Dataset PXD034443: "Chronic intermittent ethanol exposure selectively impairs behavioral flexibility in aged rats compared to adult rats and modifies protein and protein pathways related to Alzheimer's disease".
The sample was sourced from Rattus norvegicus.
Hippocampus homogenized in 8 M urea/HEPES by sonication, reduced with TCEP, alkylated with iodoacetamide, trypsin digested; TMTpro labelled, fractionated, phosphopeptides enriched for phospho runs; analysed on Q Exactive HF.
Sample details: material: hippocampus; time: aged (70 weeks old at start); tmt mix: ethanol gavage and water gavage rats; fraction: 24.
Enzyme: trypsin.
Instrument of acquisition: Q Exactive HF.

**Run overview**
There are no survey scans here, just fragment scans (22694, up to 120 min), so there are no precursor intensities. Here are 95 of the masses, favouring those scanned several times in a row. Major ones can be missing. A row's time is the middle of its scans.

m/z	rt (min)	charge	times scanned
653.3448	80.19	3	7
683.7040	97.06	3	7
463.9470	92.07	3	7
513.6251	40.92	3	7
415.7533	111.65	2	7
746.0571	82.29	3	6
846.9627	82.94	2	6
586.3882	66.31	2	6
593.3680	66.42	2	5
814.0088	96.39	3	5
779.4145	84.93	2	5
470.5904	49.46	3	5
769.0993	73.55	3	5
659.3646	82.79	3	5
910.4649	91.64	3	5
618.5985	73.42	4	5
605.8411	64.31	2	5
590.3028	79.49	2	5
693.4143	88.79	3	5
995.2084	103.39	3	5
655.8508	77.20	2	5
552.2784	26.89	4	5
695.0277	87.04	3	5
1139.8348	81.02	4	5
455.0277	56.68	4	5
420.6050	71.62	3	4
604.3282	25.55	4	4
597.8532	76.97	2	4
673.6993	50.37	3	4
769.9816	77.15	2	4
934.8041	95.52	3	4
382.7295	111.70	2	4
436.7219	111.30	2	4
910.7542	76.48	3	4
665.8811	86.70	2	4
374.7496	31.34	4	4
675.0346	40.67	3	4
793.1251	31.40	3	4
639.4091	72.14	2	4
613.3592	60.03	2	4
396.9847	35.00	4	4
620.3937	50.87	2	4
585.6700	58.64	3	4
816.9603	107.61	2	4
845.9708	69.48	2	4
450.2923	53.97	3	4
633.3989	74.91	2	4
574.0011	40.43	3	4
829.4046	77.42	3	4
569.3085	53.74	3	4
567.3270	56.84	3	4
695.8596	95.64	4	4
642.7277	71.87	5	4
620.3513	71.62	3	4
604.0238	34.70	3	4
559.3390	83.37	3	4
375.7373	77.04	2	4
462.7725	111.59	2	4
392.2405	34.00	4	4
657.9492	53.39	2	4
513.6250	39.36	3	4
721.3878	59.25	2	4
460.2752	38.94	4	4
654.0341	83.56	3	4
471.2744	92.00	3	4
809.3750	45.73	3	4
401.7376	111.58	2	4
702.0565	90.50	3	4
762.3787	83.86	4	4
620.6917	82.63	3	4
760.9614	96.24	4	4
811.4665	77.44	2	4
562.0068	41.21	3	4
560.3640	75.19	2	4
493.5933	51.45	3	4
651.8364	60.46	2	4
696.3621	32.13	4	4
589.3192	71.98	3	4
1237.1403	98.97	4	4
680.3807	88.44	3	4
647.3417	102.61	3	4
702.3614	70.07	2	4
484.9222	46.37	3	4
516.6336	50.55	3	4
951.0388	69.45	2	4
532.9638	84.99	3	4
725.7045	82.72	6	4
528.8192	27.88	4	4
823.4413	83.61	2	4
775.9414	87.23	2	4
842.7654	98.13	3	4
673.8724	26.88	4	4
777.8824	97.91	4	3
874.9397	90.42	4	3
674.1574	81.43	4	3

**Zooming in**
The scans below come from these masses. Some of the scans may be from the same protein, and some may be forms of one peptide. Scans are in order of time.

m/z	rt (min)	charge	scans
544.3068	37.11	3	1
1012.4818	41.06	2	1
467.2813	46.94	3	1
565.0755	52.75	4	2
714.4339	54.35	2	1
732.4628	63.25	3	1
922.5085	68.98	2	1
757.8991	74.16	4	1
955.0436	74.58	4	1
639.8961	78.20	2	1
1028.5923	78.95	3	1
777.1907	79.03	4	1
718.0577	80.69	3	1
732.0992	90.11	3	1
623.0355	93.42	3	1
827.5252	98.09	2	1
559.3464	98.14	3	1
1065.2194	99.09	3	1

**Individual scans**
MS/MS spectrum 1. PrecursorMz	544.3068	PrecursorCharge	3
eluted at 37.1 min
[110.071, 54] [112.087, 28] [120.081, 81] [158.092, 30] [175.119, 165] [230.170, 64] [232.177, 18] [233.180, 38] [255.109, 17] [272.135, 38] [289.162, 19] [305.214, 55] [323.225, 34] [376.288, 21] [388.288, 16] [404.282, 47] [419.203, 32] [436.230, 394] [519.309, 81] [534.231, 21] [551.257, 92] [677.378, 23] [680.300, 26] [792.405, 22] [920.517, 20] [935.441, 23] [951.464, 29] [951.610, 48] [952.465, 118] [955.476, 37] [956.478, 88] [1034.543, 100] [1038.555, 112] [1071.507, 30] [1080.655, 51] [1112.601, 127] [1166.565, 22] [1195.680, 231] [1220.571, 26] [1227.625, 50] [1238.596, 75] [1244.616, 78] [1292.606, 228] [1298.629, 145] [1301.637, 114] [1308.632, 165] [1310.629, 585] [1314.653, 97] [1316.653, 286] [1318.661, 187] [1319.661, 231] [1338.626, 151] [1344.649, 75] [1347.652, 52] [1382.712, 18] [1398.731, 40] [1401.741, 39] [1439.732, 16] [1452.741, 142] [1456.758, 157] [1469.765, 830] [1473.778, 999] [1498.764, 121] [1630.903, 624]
Peptide candidates: {"(+304.21)-VDK(+304.21)EDFNR": "99%"}
Explained peaks: [(112.087, "immonium R-17"), (120.081, "immonium F"), (158.092, "y1-17"), (175.119, "y1"), (272.135, "y2-17"), (289.162, "y2"), (305.214, "whole tag"), (376.288, "a1"), (404.282, "b1"), (419.203, "y3-17"), (436.230, "y3"), (519.309, "b2"), (534.231, "y4-17"), (551.257, "y4"), (680.300, "y5"), (951.610, "b3"), (1080.655, "b4"), (1112.601, "y6"), (1195.680, "b5"), (1227.625, "y7"), (1630.903, "precursor")]

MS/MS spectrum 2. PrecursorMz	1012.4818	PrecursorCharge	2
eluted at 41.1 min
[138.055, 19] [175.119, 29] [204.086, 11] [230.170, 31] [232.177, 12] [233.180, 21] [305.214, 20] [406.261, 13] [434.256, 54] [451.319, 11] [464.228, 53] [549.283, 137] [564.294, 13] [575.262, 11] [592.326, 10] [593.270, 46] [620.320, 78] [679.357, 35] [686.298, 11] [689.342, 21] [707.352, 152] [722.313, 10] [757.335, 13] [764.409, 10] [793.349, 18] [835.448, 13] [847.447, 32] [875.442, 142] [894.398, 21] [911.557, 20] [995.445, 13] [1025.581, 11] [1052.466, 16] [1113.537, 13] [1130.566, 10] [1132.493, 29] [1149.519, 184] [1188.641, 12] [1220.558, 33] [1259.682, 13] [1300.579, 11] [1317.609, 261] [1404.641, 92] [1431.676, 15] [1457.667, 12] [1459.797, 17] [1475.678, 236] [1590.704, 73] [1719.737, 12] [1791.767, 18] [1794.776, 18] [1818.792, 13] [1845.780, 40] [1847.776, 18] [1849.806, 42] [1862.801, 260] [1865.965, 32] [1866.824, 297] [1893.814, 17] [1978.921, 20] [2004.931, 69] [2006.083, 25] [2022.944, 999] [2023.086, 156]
Peptide candidates: {"(+304.21)-EDASPAPGTTAEEAMSR": "99%"}
Explained peaks: [(175.119, "y1"), (305.214, "whole tag"), (406.261, "a1"), (434.256, "b1"), (464.228, "y4"), (549.283, "b2"), (575.262, "y11^2"), (592.326, "a3"), (593.270, "y5"), (620.320, "b3"), (679.357, "a4"), (689.342, "b4-18"), (707.352, "b4"), (722.313, "y6"), (793.349, "y7"), (847.447, "a6"), (875.442, "b6"), (894.398, "y8"), (995.445, "y9"), (1052.466, "y10"), (1130.566, "b9"), (1132.493, "y11-17"), (1149.519, "y11"), (1220.558, "y12"), (1300.579, "y13-17"), (1317.609, "y13"), (1404.641, "y14"), (1457.667, "y15-18"), (1475.678, "y15"), (1590.704, "y16")]

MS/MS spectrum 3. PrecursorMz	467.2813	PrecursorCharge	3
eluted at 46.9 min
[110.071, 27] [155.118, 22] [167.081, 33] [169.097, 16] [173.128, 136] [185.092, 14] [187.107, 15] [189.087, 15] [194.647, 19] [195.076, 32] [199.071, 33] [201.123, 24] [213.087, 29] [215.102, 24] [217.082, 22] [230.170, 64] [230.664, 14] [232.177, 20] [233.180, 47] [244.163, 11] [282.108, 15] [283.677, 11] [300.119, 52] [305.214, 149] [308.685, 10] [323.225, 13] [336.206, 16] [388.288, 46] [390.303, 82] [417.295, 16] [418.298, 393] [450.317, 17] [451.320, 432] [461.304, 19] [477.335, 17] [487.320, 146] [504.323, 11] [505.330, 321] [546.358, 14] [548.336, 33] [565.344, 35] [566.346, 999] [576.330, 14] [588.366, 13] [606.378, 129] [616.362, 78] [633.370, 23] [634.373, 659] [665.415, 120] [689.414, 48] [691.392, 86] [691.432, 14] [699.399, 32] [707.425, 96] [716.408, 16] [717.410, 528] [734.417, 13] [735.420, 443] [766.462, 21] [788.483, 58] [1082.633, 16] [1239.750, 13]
Peptide candidates: {"(+304.21)-LSETVDK(+304.21)": "99%"}
Explained peaks: [(173.128, "int TV-28"), (187.107, "int VD-28"), (189.087, "int SE-28"), (199.071, "int SE-18"), (201.123, "int TV"), (215.102, "int VD"), (217.082, "int SE"), (283.677, "y2^2"), (305.214, "whole tag"), (390.303, "a1"), (418.298, "b1"), (451.320, "y1"), (477.335, "a2"), (487.320, "b2-18"), (505.330, "b2"), (548.336, "y2-18"), (566.346, "y2"), (606.378, "a3"), (616.362, "b3-18"), (634.373, "b3"), (665.415, "y3"), (707.425, "a4"), (717.410, "b4-18"), (735.420, "b4"), (766.462, "y4")]

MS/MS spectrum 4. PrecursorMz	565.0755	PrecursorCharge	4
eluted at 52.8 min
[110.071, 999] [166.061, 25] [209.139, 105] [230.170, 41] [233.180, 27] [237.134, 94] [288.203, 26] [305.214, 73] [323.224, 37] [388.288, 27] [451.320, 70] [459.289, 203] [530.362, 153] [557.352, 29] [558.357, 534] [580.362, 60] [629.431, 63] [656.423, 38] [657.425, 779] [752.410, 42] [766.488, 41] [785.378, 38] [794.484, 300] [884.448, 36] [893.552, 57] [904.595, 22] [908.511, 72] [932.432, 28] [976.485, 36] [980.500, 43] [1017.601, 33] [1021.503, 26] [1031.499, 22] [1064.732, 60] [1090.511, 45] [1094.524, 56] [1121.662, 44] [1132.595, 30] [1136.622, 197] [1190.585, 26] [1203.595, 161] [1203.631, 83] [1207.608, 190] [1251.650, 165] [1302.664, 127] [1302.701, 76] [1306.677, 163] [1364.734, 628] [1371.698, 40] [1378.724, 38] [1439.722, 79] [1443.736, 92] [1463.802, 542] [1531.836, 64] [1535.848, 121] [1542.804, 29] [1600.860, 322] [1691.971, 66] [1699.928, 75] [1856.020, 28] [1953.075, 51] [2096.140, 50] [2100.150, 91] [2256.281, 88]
Peptide candidates: {"(+304.21)-PGVVHVIDIDRGDEK(+304.21)": "99%"}
Explained peaks: [(110.071, "immonium H"), (209.139, "int VH-28"), (237.134, "int VH"), (305.214, "whole tag"), (451.320, "y1"), (459.289, "b2"), (530.362, "a3"), (558.357, "b3"), (580.362, "y2"), (629.431, "a4"), (657.425, "b4"), (752.410, "y4"), (766.488, "a5"), (794.484, "b5"), (893.552, "b6"), (908.511, "y5"), (1121.662, "b8"), (1136.622, "y7"), (1251.650, "y8"), (1364.734, "y9"), (1463.802, "y10"), (1600.860, "y11"), (1699.928, "y12"), (1856.020, "y14")]

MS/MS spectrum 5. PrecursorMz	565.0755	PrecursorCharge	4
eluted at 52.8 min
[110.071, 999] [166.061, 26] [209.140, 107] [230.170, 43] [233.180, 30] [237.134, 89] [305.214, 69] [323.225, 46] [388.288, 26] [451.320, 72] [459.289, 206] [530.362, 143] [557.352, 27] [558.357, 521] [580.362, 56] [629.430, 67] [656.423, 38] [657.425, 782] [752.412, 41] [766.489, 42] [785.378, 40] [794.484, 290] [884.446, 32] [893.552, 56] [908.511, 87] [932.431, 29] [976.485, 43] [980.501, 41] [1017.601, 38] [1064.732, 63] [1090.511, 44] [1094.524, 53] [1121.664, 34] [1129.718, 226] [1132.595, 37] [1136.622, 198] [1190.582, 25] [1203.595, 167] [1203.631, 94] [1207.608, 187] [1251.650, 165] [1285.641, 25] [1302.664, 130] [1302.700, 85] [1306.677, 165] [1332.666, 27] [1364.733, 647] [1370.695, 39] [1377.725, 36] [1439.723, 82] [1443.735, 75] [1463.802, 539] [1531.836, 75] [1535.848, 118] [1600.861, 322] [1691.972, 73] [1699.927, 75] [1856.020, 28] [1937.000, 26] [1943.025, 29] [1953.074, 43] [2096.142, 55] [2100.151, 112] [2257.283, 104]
Same precursor as scan 4 and at about the same time. The peaks in common include scan 4's y5, y7, y8, y9, y10, y11, y12 and y14.
Peptide candidates: {"(+304.21)-PGVVHVIDIDRGDEK(+304.21)": "99%"}
Explained peaks: [(110.071, "immonium H"), (209.140, "int VH-28"), (237.134, "int VH"), (305.214, "whole tag"), (451.320, "y1"), (459.289, "b2"), (530.362, "a3"), (558.357, "b3"), (580.362, "y2"), (629.430, "a4"), (657.425, "b4"), (752.412, "y4"), (766.489, "a5"), (794.484, "b5"), (893.552, "b6"), (908.511, "y5"), (1121.664, "b8"), (1136.622, "y7"), (1251.650, "y8"), (1364.733, "y9"), (1463.802, "y10"), (1600.861, "y11"), (1699.927, "y12"), (1856.020, "y14"), (2257.283, "precursor")]

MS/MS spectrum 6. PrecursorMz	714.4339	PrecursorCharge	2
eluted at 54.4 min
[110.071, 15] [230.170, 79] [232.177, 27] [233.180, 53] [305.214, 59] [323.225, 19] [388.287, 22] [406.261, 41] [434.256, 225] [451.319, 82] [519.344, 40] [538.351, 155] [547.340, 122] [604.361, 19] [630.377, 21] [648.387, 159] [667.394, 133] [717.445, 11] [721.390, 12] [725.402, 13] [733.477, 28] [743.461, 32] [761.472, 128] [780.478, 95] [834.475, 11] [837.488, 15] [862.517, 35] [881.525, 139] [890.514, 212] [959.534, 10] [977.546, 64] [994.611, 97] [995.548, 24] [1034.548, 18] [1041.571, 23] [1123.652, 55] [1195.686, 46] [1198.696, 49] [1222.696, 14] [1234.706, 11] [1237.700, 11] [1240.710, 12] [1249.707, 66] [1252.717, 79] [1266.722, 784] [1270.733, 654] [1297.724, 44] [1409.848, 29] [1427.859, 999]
Peptide candidates: {"(+304.21)-EITLESK(+304.21)": "99%"}
Explained peaks: [(305.214, "whole tag"), (406.261, "a1"), (434.256, "b1"), (451.319, "y1"), (519.344, "a2"), (538.351, "y2"), (547.340, "b2"), (630.377, "b3-18"), (648.387, "b3"), (667.394, "y3"), (733.477, "a4"), (743.461, "b4-18"), (761.472, "b4"), (780.478, "y4"), (862.517, "a5"), (881.525, "y5"), (890.514, "b5"), (959.534, "b6-18"), (977.546, "b6"), (994.611, "y6"), (1427.859, "precursor")]

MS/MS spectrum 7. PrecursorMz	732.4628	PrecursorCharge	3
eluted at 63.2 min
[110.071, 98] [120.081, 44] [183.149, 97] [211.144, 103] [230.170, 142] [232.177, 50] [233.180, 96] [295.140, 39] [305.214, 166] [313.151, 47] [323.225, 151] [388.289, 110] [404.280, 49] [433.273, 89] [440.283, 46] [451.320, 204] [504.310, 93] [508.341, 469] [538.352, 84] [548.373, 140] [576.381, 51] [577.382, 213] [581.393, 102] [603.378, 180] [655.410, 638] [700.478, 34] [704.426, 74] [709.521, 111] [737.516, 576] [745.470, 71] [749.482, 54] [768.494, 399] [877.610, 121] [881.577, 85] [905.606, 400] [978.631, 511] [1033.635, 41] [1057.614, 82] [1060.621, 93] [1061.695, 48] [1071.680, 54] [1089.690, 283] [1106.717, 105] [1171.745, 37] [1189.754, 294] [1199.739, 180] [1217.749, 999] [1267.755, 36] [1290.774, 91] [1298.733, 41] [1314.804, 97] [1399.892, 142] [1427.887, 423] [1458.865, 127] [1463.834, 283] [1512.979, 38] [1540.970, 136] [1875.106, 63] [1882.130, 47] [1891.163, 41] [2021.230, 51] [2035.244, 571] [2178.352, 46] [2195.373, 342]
Peptide candidates: {"(+304.21)-K(+304.21)PAPSQPLLFGK(+304.21)": "99%"}
Explained peaks: [(120.081, "immonium F"), (183.149, "int PL-28"), (211.144, "int PL"), (295.140, "int PSQ-18"), (305.214, "whole tag"), (313.151, "int PSQ"), (451.320, "y1"), (508.341, "y2"), (655.410, "y3"), (709.521, "a1"), (737.516, "b1"), (768.494, "y4"), (877.610, "a3"), (881.577, "y5"), (905.606, "b3"), (978.631, "y6"), (1061.695, "a5"), (1071.680, "b5-18"), (1089.690, "b5"), (1189.754, "a6"), (1199.739, "b6-18"), (1217.749, "b6"), (1290.774, "y9"), (1314.804, "b7"), (1399.892, "a8"), (1427.887, "b8"), (1458.865, "y11"), (1512.979, "a9"), (1540.970, "b9"), (2195.373, "precursor")]

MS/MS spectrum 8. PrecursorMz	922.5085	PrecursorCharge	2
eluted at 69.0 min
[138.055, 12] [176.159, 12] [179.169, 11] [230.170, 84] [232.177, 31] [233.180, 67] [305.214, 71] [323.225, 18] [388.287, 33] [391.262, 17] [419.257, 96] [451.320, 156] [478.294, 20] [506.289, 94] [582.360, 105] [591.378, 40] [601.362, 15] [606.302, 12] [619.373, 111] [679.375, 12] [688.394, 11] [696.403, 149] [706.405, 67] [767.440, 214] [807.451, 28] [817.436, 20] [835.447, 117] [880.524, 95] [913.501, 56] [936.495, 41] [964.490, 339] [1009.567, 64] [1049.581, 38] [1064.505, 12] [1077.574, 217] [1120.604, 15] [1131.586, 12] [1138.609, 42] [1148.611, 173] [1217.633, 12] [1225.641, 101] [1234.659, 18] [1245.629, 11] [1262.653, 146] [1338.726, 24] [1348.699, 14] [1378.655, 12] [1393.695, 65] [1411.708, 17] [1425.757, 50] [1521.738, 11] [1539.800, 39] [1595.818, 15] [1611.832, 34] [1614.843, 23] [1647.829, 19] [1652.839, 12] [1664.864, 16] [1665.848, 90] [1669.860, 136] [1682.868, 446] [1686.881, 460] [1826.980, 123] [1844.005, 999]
Peptide candidates: {"(+304.21)-NSLSEEIANMK(+304.21)": "99%"}
Explained peaks: [(305.214, "whole tag"), (391.262, "a1"), (419.257, "b1"), (451.320, "y1"), (478.294, "a2"), (506.289, "b2"), (582.360, "y2"), (591.378, "a3"), (601.362, "b3-18"), (619.373, "b3"), (679.375, "y3-17"), (688.394, "b4-18"), (696.403, "y3"), (706.405, "b4"), (767.440, "y4"), (807.451, "a5"), (817.436, "b5-18"), (835.447, "b5"), (880.524, "y5"), (913.501, "precursor-18^2"), (936.495, "a6"), (964.490, "b6"), (1009.567, "y6"), (1049.581, "a7"), (1077.574, "b7"), (1120.604, "y7-18"), (1131.586, "b8-17"), (1138.609, "y7"), (1148.611, "b8"), (1225.641, "y8"), (1234.659, "a9"), (1245.629, "b9-17"), (1262.653, "b9"), (1338.726, "y9"), (1393.695, "b10"), (1425.757, "y10"), (1844.005, "precursor")]

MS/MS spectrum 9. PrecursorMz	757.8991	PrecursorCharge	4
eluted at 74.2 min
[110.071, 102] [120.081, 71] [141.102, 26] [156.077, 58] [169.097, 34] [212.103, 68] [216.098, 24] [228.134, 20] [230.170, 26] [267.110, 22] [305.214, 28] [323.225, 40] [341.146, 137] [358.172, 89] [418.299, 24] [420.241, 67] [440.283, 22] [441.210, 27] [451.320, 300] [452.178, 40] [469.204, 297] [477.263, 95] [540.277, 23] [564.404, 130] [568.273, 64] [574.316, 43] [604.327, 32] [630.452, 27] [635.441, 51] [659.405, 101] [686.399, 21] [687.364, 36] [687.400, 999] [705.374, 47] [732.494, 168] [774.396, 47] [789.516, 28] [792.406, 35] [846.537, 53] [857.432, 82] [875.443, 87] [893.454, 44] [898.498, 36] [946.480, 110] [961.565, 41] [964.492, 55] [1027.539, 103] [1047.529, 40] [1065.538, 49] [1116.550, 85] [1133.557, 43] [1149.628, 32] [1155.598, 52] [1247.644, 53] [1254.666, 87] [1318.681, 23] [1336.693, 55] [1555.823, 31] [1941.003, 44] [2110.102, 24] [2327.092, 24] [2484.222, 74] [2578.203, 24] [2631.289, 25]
Peptide candidates: {"(+304.21)-DPSTSTATSLAINTSQGMDGGPAIK(+304.21)": "99%"}
Explained peaks: [(212.103, "int GGP"), (305.214, "whole tag"), (420.241, "b1"), (451.320, "y1"), (564.404, "y2"), (604.327, "b3"), (635.441, "y3"), (687.364, "b4-18"), (705.374, "b4"), (732.494, "y4"), (774.396, "b5-18"), (789.516, "y5"), (792.406, "b5"), (846.537, "y6"), (875.443, "b6-18"), (893.454, "b6"), (946.480, "b7-18"), (961.565, "y7"), (964.492, "b7"), (1047.529, "b8-18"), (1065.538, "b8"), (1149.628, "y9"), (1247.644, "b10-18"), (1318.681, "b11-18"), (1336.693, "b11")]

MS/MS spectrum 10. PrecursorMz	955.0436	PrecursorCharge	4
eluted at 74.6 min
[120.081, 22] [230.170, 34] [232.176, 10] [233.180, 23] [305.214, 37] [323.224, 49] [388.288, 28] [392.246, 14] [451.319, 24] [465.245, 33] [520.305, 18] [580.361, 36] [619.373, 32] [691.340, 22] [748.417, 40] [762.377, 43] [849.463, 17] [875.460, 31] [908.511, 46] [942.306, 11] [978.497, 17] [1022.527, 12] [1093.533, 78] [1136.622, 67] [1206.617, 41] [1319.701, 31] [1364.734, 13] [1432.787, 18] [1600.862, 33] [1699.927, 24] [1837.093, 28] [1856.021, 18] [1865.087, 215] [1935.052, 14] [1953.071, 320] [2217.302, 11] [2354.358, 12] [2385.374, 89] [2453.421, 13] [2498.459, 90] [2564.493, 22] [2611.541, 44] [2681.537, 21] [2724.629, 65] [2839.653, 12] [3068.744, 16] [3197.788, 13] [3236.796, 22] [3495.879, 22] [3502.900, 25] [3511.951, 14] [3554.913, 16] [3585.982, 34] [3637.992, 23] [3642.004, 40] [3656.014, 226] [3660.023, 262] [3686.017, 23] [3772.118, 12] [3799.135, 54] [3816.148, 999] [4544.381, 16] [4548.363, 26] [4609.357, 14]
Against scan 4, this peptide measures about 1559.87 Da heavier. Recurring here: scan 4's y1, y2, y5, y7, y9, y11, y12 and y14. Shifted by that mass: scan 4's b4 to 2217.302 (b15 here), b5 to 2354.358 (b16 here), b6 to 2453.421 (b17 here), b8 to 2681.537 (b19 here).
Peptide candidates: {"(+304.21)-SQVETEDLILK(+304.21)PGVVHVIDIDRGDEK(+304.21)": "99%"}
Explained peaks: [(305.214, "whole tag"), (392.246, "b1"), (451.319, "y1"), (465.245, "int HVID"), (520.305, "b2"), (580.361, "y2"), (619.373, "b3"), (748.417, "b4"), (849.463, "b5"), (908.511, "y5"), (978.497, "b6"), (1093.533, "b7"), (1136.622, "y7"), (1206.617, "b8"), (1319.701, "b9"), (1364.734, "y9"), (1432.787, "b10"), (1600.862, "y11"), (1699.927, "y12"), (1837.093, "a11"), (1856.021, "y14"), (1865.087, "b11"), (1935.052, "y15-18"), (1953.071, "y15"), (2217.302, "b15"), (2354.358, "b16"), (2385.374, "y16"), (2453.421, "b17"), (2498.459, "y17"), (2611.541, "y18"), (2681.537, "b19"), (2724.629, "y19"), (2839.653, "y20")]

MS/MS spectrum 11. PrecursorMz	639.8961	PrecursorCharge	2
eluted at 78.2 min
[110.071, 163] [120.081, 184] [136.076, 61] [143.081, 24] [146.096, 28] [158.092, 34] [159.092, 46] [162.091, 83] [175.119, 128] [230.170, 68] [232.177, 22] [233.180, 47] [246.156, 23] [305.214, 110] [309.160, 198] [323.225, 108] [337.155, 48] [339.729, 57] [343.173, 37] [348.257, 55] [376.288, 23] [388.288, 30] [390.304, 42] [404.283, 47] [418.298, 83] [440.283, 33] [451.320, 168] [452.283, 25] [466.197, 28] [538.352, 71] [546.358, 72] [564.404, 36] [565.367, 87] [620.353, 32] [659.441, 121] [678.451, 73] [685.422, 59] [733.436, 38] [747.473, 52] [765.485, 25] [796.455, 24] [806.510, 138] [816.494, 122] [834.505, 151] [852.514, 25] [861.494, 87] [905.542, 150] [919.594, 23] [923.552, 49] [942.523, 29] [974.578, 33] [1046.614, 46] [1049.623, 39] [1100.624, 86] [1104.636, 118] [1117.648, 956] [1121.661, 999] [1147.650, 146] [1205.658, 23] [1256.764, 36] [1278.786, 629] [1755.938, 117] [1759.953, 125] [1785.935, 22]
Peptide candidates: {"(+304.21)-LQLFINAR": "95%"}
Explained peaks: [(120.081, "immonium F"), (158.092, "y1-17"), (175.119, "y1"), (246.156, "y2"), (305.214, "whole tag"), (343.173, "y3-17"), (390.304, "a1"), (418.298, "b1"), (546.358, "b2"), (620.353, "y5"), (659.441, "b3"), (733.436, "y6"), (806.510, "b4"), (861.494, "y7"), (919.594, "b5"), (1278.786, "precursor")]

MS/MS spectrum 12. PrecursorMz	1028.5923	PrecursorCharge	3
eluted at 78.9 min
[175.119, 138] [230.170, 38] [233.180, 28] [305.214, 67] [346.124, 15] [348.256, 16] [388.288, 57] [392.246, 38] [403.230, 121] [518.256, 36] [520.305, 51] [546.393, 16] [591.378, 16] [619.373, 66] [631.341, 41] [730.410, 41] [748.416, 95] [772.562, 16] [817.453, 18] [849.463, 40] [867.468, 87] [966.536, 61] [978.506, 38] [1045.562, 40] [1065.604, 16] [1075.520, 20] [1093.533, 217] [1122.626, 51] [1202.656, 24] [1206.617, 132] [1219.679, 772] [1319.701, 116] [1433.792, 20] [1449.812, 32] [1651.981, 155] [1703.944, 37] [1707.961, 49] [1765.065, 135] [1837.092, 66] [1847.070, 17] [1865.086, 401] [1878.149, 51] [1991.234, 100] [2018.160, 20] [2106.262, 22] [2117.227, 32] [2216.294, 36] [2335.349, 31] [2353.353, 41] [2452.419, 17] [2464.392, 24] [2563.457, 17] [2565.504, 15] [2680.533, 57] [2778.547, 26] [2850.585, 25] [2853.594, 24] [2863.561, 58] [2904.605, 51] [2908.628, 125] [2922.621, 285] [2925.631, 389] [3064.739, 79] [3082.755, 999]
Against scan 10, this peptide measures about 733.39 Da lighter. The peaks in common include that scan's b3, b4, b5, b6, b7, b8, b9 and b11. Shifted by that mass: scan 10's y5 to 175.119 (y1 here), y7 to 403.230 (y3 here), y9 to 631.341 (y5 here), y11 to 867.468 (y7 here), y12 to 966.536 (y8 here).
Peptide candidates: {"(+304.21)-SQVETEDLILK(+304.21)PGVVHVIDIDR": "99%"}
Explained peaks: [(175.119, "y1"), (305.214, "whole tag"), (346.124, "int TED"), (392.246, "b1"), (403.230, "y3"), (518.256, "y4"), (520.305, "b2"), (546.393, "int LK(+304.21)"), (591.378, "a3"), (619.373, "b3"), (631.341, "y5"), (730.410, "y6"), (748.416, "b4"), (772.562, "int LILK(+304.21)"), (849.463, "b5"), (867.468, "y7"), (966.536, "y8"), (978.506, "b6"), (1065.604, "y9"), (1075.520, "b7-18"), (1093.533, "b7"), (1122.626, "y10"), (1202.656, "y11-17"), (1206.617, "b8"), (1219.679, "y11"), (1319.701, "b9"), (1651.981, "y12"), (1765.065, "y13"), (1837.092, "a11"), (1847.070, "b11-18"), (1865.086, "b11"), (1878.149, "y14"), (1991.234, "y15"), (2106.262, "y16")]

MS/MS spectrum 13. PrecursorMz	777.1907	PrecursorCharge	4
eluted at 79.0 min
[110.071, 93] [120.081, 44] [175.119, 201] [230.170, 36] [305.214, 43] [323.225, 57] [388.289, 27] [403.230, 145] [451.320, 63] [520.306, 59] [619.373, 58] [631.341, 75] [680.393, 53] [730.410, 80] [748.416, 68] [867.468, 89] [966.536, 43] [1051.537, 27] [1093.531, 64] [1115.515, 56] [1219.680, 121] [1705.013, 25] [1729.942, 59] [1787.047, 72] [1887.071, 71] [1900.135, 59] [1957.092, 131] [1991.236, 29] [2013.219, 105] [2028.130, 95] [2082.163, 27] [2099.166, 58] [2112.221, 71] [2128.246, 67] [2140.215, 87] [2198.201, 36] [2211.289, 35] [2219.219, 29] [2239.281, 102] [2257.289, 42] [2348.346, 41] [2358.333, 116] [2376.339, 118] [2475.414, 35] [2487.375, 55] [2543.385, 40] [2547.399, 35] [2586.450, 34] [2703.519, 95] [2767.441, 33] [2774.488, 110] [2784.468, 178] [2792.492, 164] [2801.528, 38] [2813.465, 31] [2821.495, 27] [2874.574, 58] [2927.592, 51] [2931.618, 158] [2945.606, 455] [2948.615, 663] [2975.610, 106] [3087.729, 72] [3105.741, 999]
Peptide candidates: no reliable match

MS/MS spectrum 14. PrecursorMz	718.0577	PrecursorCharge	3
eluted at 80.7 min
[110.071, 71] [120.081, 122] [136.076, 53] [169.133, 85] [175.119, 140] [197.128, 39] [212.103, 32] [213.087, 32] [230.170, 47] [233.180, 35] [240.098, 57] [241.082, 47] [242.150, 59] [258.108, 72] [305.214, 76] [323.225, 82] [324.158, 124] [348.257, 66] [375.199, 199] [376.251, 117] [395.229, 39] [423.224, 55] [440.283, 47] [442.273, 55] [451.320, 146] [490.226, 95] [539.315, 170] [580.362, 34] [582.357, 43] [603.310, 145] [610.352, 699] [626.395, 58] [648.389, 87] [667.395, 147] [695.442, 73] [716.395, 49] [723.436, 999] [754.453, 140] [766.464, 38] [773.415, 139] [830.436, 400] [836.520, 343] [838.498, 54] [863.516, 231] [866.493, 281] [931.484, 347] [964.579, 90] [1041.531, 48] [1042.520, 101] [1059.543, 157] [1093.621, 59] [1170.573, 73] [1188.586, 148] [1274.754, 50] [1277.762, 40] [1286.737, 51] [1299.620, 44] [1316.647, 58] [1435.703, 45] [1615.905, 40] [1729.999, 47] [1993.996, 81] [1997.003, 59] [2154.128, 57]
Peptide candidates: {"(+304.21)-AYALLQEQTGGIIDAER": "99%"}
Explained peaks: [(136.076, "immonium Y"), (175.119, "y1"), (240.098, "int QE-18"), (242.150, "int LQ"), (258.108, "int QE"), (305.214, "whole tag"), (348.257, "a1"), (375.199, "y3"), (376.251, "b1"), (490.226, "y4"), (539.315, "b2"), (582.357, "a3"), (603.310, "y5"), (610.352, "b3"), (695.442, "a4"), (716.395, "y6"), (723.436, "b4"), (773.415, "y7"), (830.436, "y8"), (836.520, "b5"), (931.484, "y9"), (964.579, "b6"), (1041.531, "y10-18"), (1042.520, "y10-17"), (1059.543, "y10"), (1093.621, "b7"), (1170.573, "y11-18"), (1188.586, "y11"), (1299.620, "y12-17"), (1316.647, "y12")]

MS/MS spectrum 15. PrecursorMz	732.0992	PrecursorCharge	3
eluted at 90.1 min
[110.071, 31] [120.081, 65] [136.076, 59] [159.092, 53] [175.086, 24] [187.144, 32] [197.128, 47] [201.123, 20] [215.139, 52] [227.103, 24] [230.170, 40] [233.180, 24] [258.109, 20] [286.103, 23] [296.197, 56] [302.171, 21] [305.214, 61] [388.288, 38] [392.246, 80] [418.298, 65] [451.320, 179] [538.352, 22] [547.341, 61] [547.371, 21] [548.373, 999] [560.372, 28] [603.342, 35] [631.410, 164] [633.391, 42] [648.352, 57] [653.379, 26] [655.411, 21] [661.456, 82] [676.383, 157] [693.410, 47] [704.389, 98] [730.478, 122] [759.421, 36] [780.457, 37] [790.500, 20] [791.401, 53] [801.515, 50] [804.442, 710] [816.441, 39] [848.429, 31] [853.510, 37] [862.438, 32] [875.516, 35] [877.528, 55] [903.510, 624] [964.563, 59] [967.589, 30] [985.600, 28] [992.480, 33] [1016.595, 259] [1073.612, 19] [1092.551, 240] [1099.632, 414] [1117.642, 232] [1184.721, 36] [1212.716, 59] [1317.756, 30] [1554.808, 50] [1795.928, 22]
Peptide candidates: {"(+304.21)-LEEQVLTISSEIPK(+304.21)": "99%"}
Explained peaks: [(187.144, "int LT-28"), (197.128, "int LT-18"), (201.123, "int IS"), (215.139, "int LT"), (258.109, "int EQ"), (302.171, "int TIS"), (305.214, "whole tag"), (418.298, "b1"), (451.320, "y1"), (547.341, "b2"), (548.373, "y2"), (661.456, "y3"), (676.383, "b3"), (790.500, "y4"), (804.442, "b4"), (875.516, "a5"), (877.528, "y5"), (903.510, "b5"), (964.563, "y6"), (1016.595, "b6"), (1099.632, "b7-18"), (1117.642, "b7"), (1212.716, "b8-18"), (1317.756, "b9")]
Likely interfering peptide: (+304.21)-SIQFVDWC(+57.02)PTGFK(+304.21) [z=3] - b3 633.391, y3 655.411, b4 780.457, y5 853.510

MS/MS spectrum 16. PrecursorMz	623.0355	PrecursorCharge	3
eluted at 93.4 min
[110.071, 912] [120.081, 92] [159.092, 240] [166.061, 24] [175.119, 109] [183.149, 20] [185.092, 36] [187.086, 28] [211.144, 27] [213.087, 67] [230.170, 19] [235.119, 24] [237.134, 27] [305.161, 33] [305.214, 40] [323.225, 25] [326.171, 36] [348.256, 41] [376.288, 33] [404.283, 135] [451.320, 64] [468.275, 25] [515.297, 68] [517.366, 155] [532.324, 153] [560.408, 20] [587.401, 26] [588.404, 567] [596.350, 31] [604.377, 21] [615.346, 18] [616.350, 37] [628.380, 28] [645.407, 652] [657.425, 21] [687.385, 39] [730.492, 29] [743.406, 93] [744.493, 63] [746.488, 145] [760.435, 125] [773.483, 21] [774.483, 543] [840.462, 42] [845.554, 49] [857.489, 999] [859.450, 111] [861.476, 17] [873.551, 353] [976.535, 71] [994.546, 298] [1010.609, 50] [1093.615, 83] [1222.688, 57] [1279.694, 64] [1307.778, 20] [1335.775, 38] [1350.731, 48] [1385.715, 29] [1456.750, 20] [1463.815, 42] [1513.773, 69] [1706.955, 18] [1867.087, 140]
Peptide candidates: {"(+304.21)-VLAWVHPDLPLFR": "99%"}
Explained peaks: [(110.071, "immonium H"), (120.081, "immonium F"), (159.092, "immonium W"), (175.119, "y1"), (183.149, "int LP-28"), (185.092, "int PD-28"), (211.144, "int LP"), (213.087, "int PD"), (235.119, "int HP"), (237.134, "int VH"), (305.161, "y2-17"), (305.214, "whole tag"), (326.171, "int PDL"), (376.288, "a1"), (404.283, "b1"), (515.297, "y4-17"), (517.366, "b2"), (532.324, "y4"), (560.408, "a3"), (588.404, "b3"), (628.380, "y5-17"), (645.407, "y5"), (743.406, "y6-17"), (746.488, "a4"), (760.435, "y6"), (774.483, "b4"), (840.462, "y7-17"), (845.554, "a5"), (857.489, "y7"), (873.551, "b5"), (976.535, "y8-18"), (994.546, "y8"), (1010.609, "b6"), (1093.615, "y9"), (1222.688, "b8"), (1279.694, "y10"), (1307.778, "a9"), (1335.775, "b9"), (1350.731, "y11"), (1463.815, "y12"), (1867.087, "precursor")]

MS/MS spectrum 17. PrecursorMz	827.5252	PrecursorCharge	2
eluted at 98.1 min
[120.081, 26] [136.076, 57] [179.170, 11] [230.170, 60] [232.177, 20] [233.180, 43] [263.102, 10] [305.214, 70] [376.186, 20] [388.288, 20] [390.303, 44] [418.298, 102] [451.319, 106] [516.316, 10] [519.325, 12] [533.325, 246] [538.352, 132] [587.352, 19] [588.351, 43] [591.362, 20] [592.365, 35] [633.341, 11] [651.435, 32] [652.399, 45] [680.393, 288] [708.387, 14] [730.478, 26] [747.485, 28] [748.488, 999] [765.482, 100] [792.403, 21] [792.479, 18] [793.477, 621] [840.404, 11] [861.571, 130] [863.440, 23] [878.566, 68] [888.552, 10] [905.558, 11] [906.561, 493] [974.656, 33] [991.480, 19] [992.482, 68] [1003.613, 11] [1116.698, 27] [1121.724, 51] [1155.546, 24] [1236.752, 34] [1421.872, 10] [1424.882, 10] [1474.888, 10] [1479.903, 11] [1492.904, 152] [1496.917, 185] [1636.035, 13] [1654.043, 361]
Peptide candidates: {"(+304.21)-LDFLIPLSK(+304.21)": "99%"}
Explained peaks: [(120.081, "immonium F"), (263.102, "int DF"), (305.214, "whole tag"), (376.186, "int DFL"), (390.303, "a1"), (418.298, "b1"), (451.319, "y1"), (533.325, "b2"), (538.352, "y2"), (651.435, "y3"), (652.399, "a3"), (680.393, "b3"), (730.478, "y4-18"), (748.488, "y4"), (765.482, "a4"), (793.477, "b4"), (861.571, "y5"), (878.566, "a5"), (888.552, "b5-18"), (906.561, "b5"), (974.656, "y6"), (1003.613, "b6"), (1116.698, "b7"), (1121.724, "y7"), (1236.752, "y8"), (1654.043, "precursor")]

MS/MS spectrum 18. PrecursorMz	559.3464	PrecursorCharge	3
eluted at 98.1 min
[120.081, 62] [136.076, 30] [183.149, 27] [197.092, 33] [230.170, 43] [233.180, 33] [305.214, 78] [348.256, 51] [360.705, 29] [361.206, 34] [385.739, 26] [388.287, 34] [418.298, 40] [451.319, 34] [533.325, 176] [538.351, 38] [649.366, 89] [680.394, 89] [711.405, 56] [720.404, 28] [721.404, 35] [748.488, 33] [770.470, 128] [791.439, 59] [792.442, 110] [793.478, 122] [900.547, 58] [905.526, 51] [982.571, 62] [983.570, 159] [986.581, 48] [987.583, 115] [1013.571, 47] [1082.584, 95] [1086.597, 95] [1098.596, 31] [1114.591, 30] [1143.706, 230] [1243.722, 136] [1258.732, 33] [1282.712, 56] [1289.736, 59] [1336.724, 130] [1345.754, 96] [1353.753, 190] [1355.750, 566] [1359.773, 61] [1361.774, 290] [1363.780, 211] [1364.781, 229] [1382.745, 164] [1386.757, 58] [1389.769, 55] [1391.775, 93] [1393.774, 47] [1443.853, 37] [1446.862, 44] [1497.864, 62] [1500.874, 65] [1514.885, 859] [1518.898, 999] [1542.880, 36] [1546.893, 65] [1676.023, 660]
Peptide candidates: no confident match

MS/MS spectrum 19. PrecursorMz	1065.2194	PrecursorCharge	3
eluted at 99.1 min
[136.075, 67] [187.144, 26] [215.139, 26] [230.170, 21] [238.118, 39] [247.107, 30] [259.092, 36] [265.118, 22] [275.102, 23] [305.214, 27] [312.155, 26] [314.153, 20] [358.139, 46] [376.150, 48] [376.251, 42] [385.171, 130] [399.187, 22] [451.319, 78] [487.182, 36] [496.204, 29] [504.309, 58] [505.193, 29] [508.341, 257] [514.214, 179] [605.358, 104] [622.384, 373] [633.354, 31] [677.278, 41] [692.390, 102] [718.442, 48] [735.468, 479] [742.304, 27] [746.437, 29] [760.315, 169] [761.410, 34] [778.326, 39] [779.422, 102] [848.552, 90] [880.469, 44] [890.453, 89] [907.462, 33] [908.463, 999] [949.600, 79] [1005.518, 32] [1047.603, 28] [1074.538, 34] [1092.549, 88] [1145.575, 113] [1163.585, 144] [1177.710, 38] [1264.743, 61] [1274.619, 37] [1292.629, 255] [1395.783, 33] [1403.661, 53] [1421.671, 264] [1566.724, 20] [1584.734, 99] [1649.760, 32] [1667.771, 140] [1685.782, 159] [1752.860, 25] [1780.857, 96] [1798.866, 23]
Peptide candidates: {"(+304.21)-AQTSSEPSAEEYTLMSIDTIINGK(+304.21)": "99%"}
Explained peaks: [(136.075, "immonium Y"), (187.144, "int TL-28"), (215.139, "int TL"), (247.107, "int YT-18"), (259.092, "int EE"), (265.118, "int YT"), (305.214, "whole tag"), (376.251, "b1"), (385.171, "int EPSA"), (451.319, "y1"), (504.309, "b2"), (508.341, "y2"), (514.214, "int PSAEE"), (605.358, "b3"), (622.384, "y3"), (677.278, "int PSAEEY"), (692.390, "b4"), (718.442, "y4-17"), (735.468, "y4"), (761.410, "b5-18"), (779.422, "b5"), (848.552, "y5"), (880.469, "a6"), (890.453, "b6-18"), (908.463, "b6"), (949.600, "y6"), (1005.518, "b7"), (1047.603, "y7-17"), (1074.538, "b8-18"), (1092.549, "b8"), (1145.575, "b9-18"), (1163.585, "b9"), (1177.710, "y8"), (1264.743, "y9"), (1274.619, "b10-18"), (1292.629, "b10"), (1395.783, "y10"), (1403.661, "b11-18"), (1421.671, "b11"), (1566.724, "b12-18"), (1584.734, "b12"), (1667.771, "b13-18"), (1685.782, "b13"), (1780.857, "b14-18"), (1798.866, "b14")]

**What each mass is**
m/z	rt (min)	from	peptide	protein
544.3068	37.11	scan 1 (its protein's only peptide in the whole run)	(+304.21)-VDK(+304.21)EDFNR	Rapgef4 (rests on one peptide)
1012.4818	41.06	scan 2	(+304.21)-EDASPAPGTTAEEAMSR	Bag6
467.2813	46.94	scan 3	(+304.21)-LSETVDK(+304.21)	Ppfia3
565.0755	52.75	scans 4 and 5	(+304.21)-PGVVHVIDIDRGDEK(+304.21)	Aqp4
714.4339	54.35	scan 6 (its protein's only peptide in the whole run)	(+304.21)-EITLESK(+304.21)	Atg3 (rests on one peptide)
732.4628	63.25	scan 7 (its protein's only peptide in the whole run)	(+304.21)-K(+304.21)PAPSQPLLFGK(+304.21)	Bcat2 (rests on one peptide)
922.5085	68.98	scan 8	(+304.21)-NSLSEEIANMK(+304.21)	Ppfia3
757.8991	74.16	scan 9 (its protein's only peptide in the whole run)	(+304.21)-DPSTSTATSLAINTSQGMDGGPAIK(+304.21)	Zfyve9 (rests on one peptide)
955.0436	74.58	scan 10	(+304.21)-SQVETEDLILK(+304.21)PGVVHVIDIDRGDEK(+304.21)	Aqp4
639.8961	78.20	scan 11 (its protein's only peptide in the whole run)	(+304.21)-LQLFINAR	Pfas (rests on one peptide)
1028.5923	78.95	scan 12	(+304.21)-SQVETEDLILK(+304.21)PGVVHVIDIDR	Aqp4
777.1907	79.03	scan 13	not assigned	-
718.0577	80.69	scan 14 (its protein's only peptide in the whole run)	(+304.21)-AYALLQEQTGGIIDAER	Jakmip2 (rests on one peptide)
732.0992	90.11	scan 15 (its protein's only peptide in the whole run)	(+304.21)-LEEQVLTISSEIPK(+304.21)	Rint1 (rests on one peptide)
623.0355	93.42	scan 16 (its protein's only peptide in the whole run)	(+304.21)-VLAWVHPDLPLFR	Fam124a (rests on one peptide)
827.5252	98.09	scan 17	(+304.21)-LDFLIPLSK(+304.21)	Gclc
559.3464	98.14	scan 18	not assigned	-
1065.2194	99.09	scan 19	(+304.21)-AQTSSEPSAEEYTLMSIDTIINGK(+304.21)	Gclc

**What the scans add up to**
- Scans 3 and 8: 2 peptides of Liprin-alpha-3 (Ppfia3, Q91Z79). These scans cover residues 430-436 and 460-470 of its 1192 residues.
- Scans 4, 5, 10 and 12: 3 peptides of Aquaporin-4 (Aqp4, P47863). These scans cover residues 285-310 of its 323 residues.
- Scans 17 and 19: 2 peptides of Glutamate--cysteine ligase catalytic subunit (Gclc, P19468). These scans cover residues 457-465 and 504-527 of its 637 residues.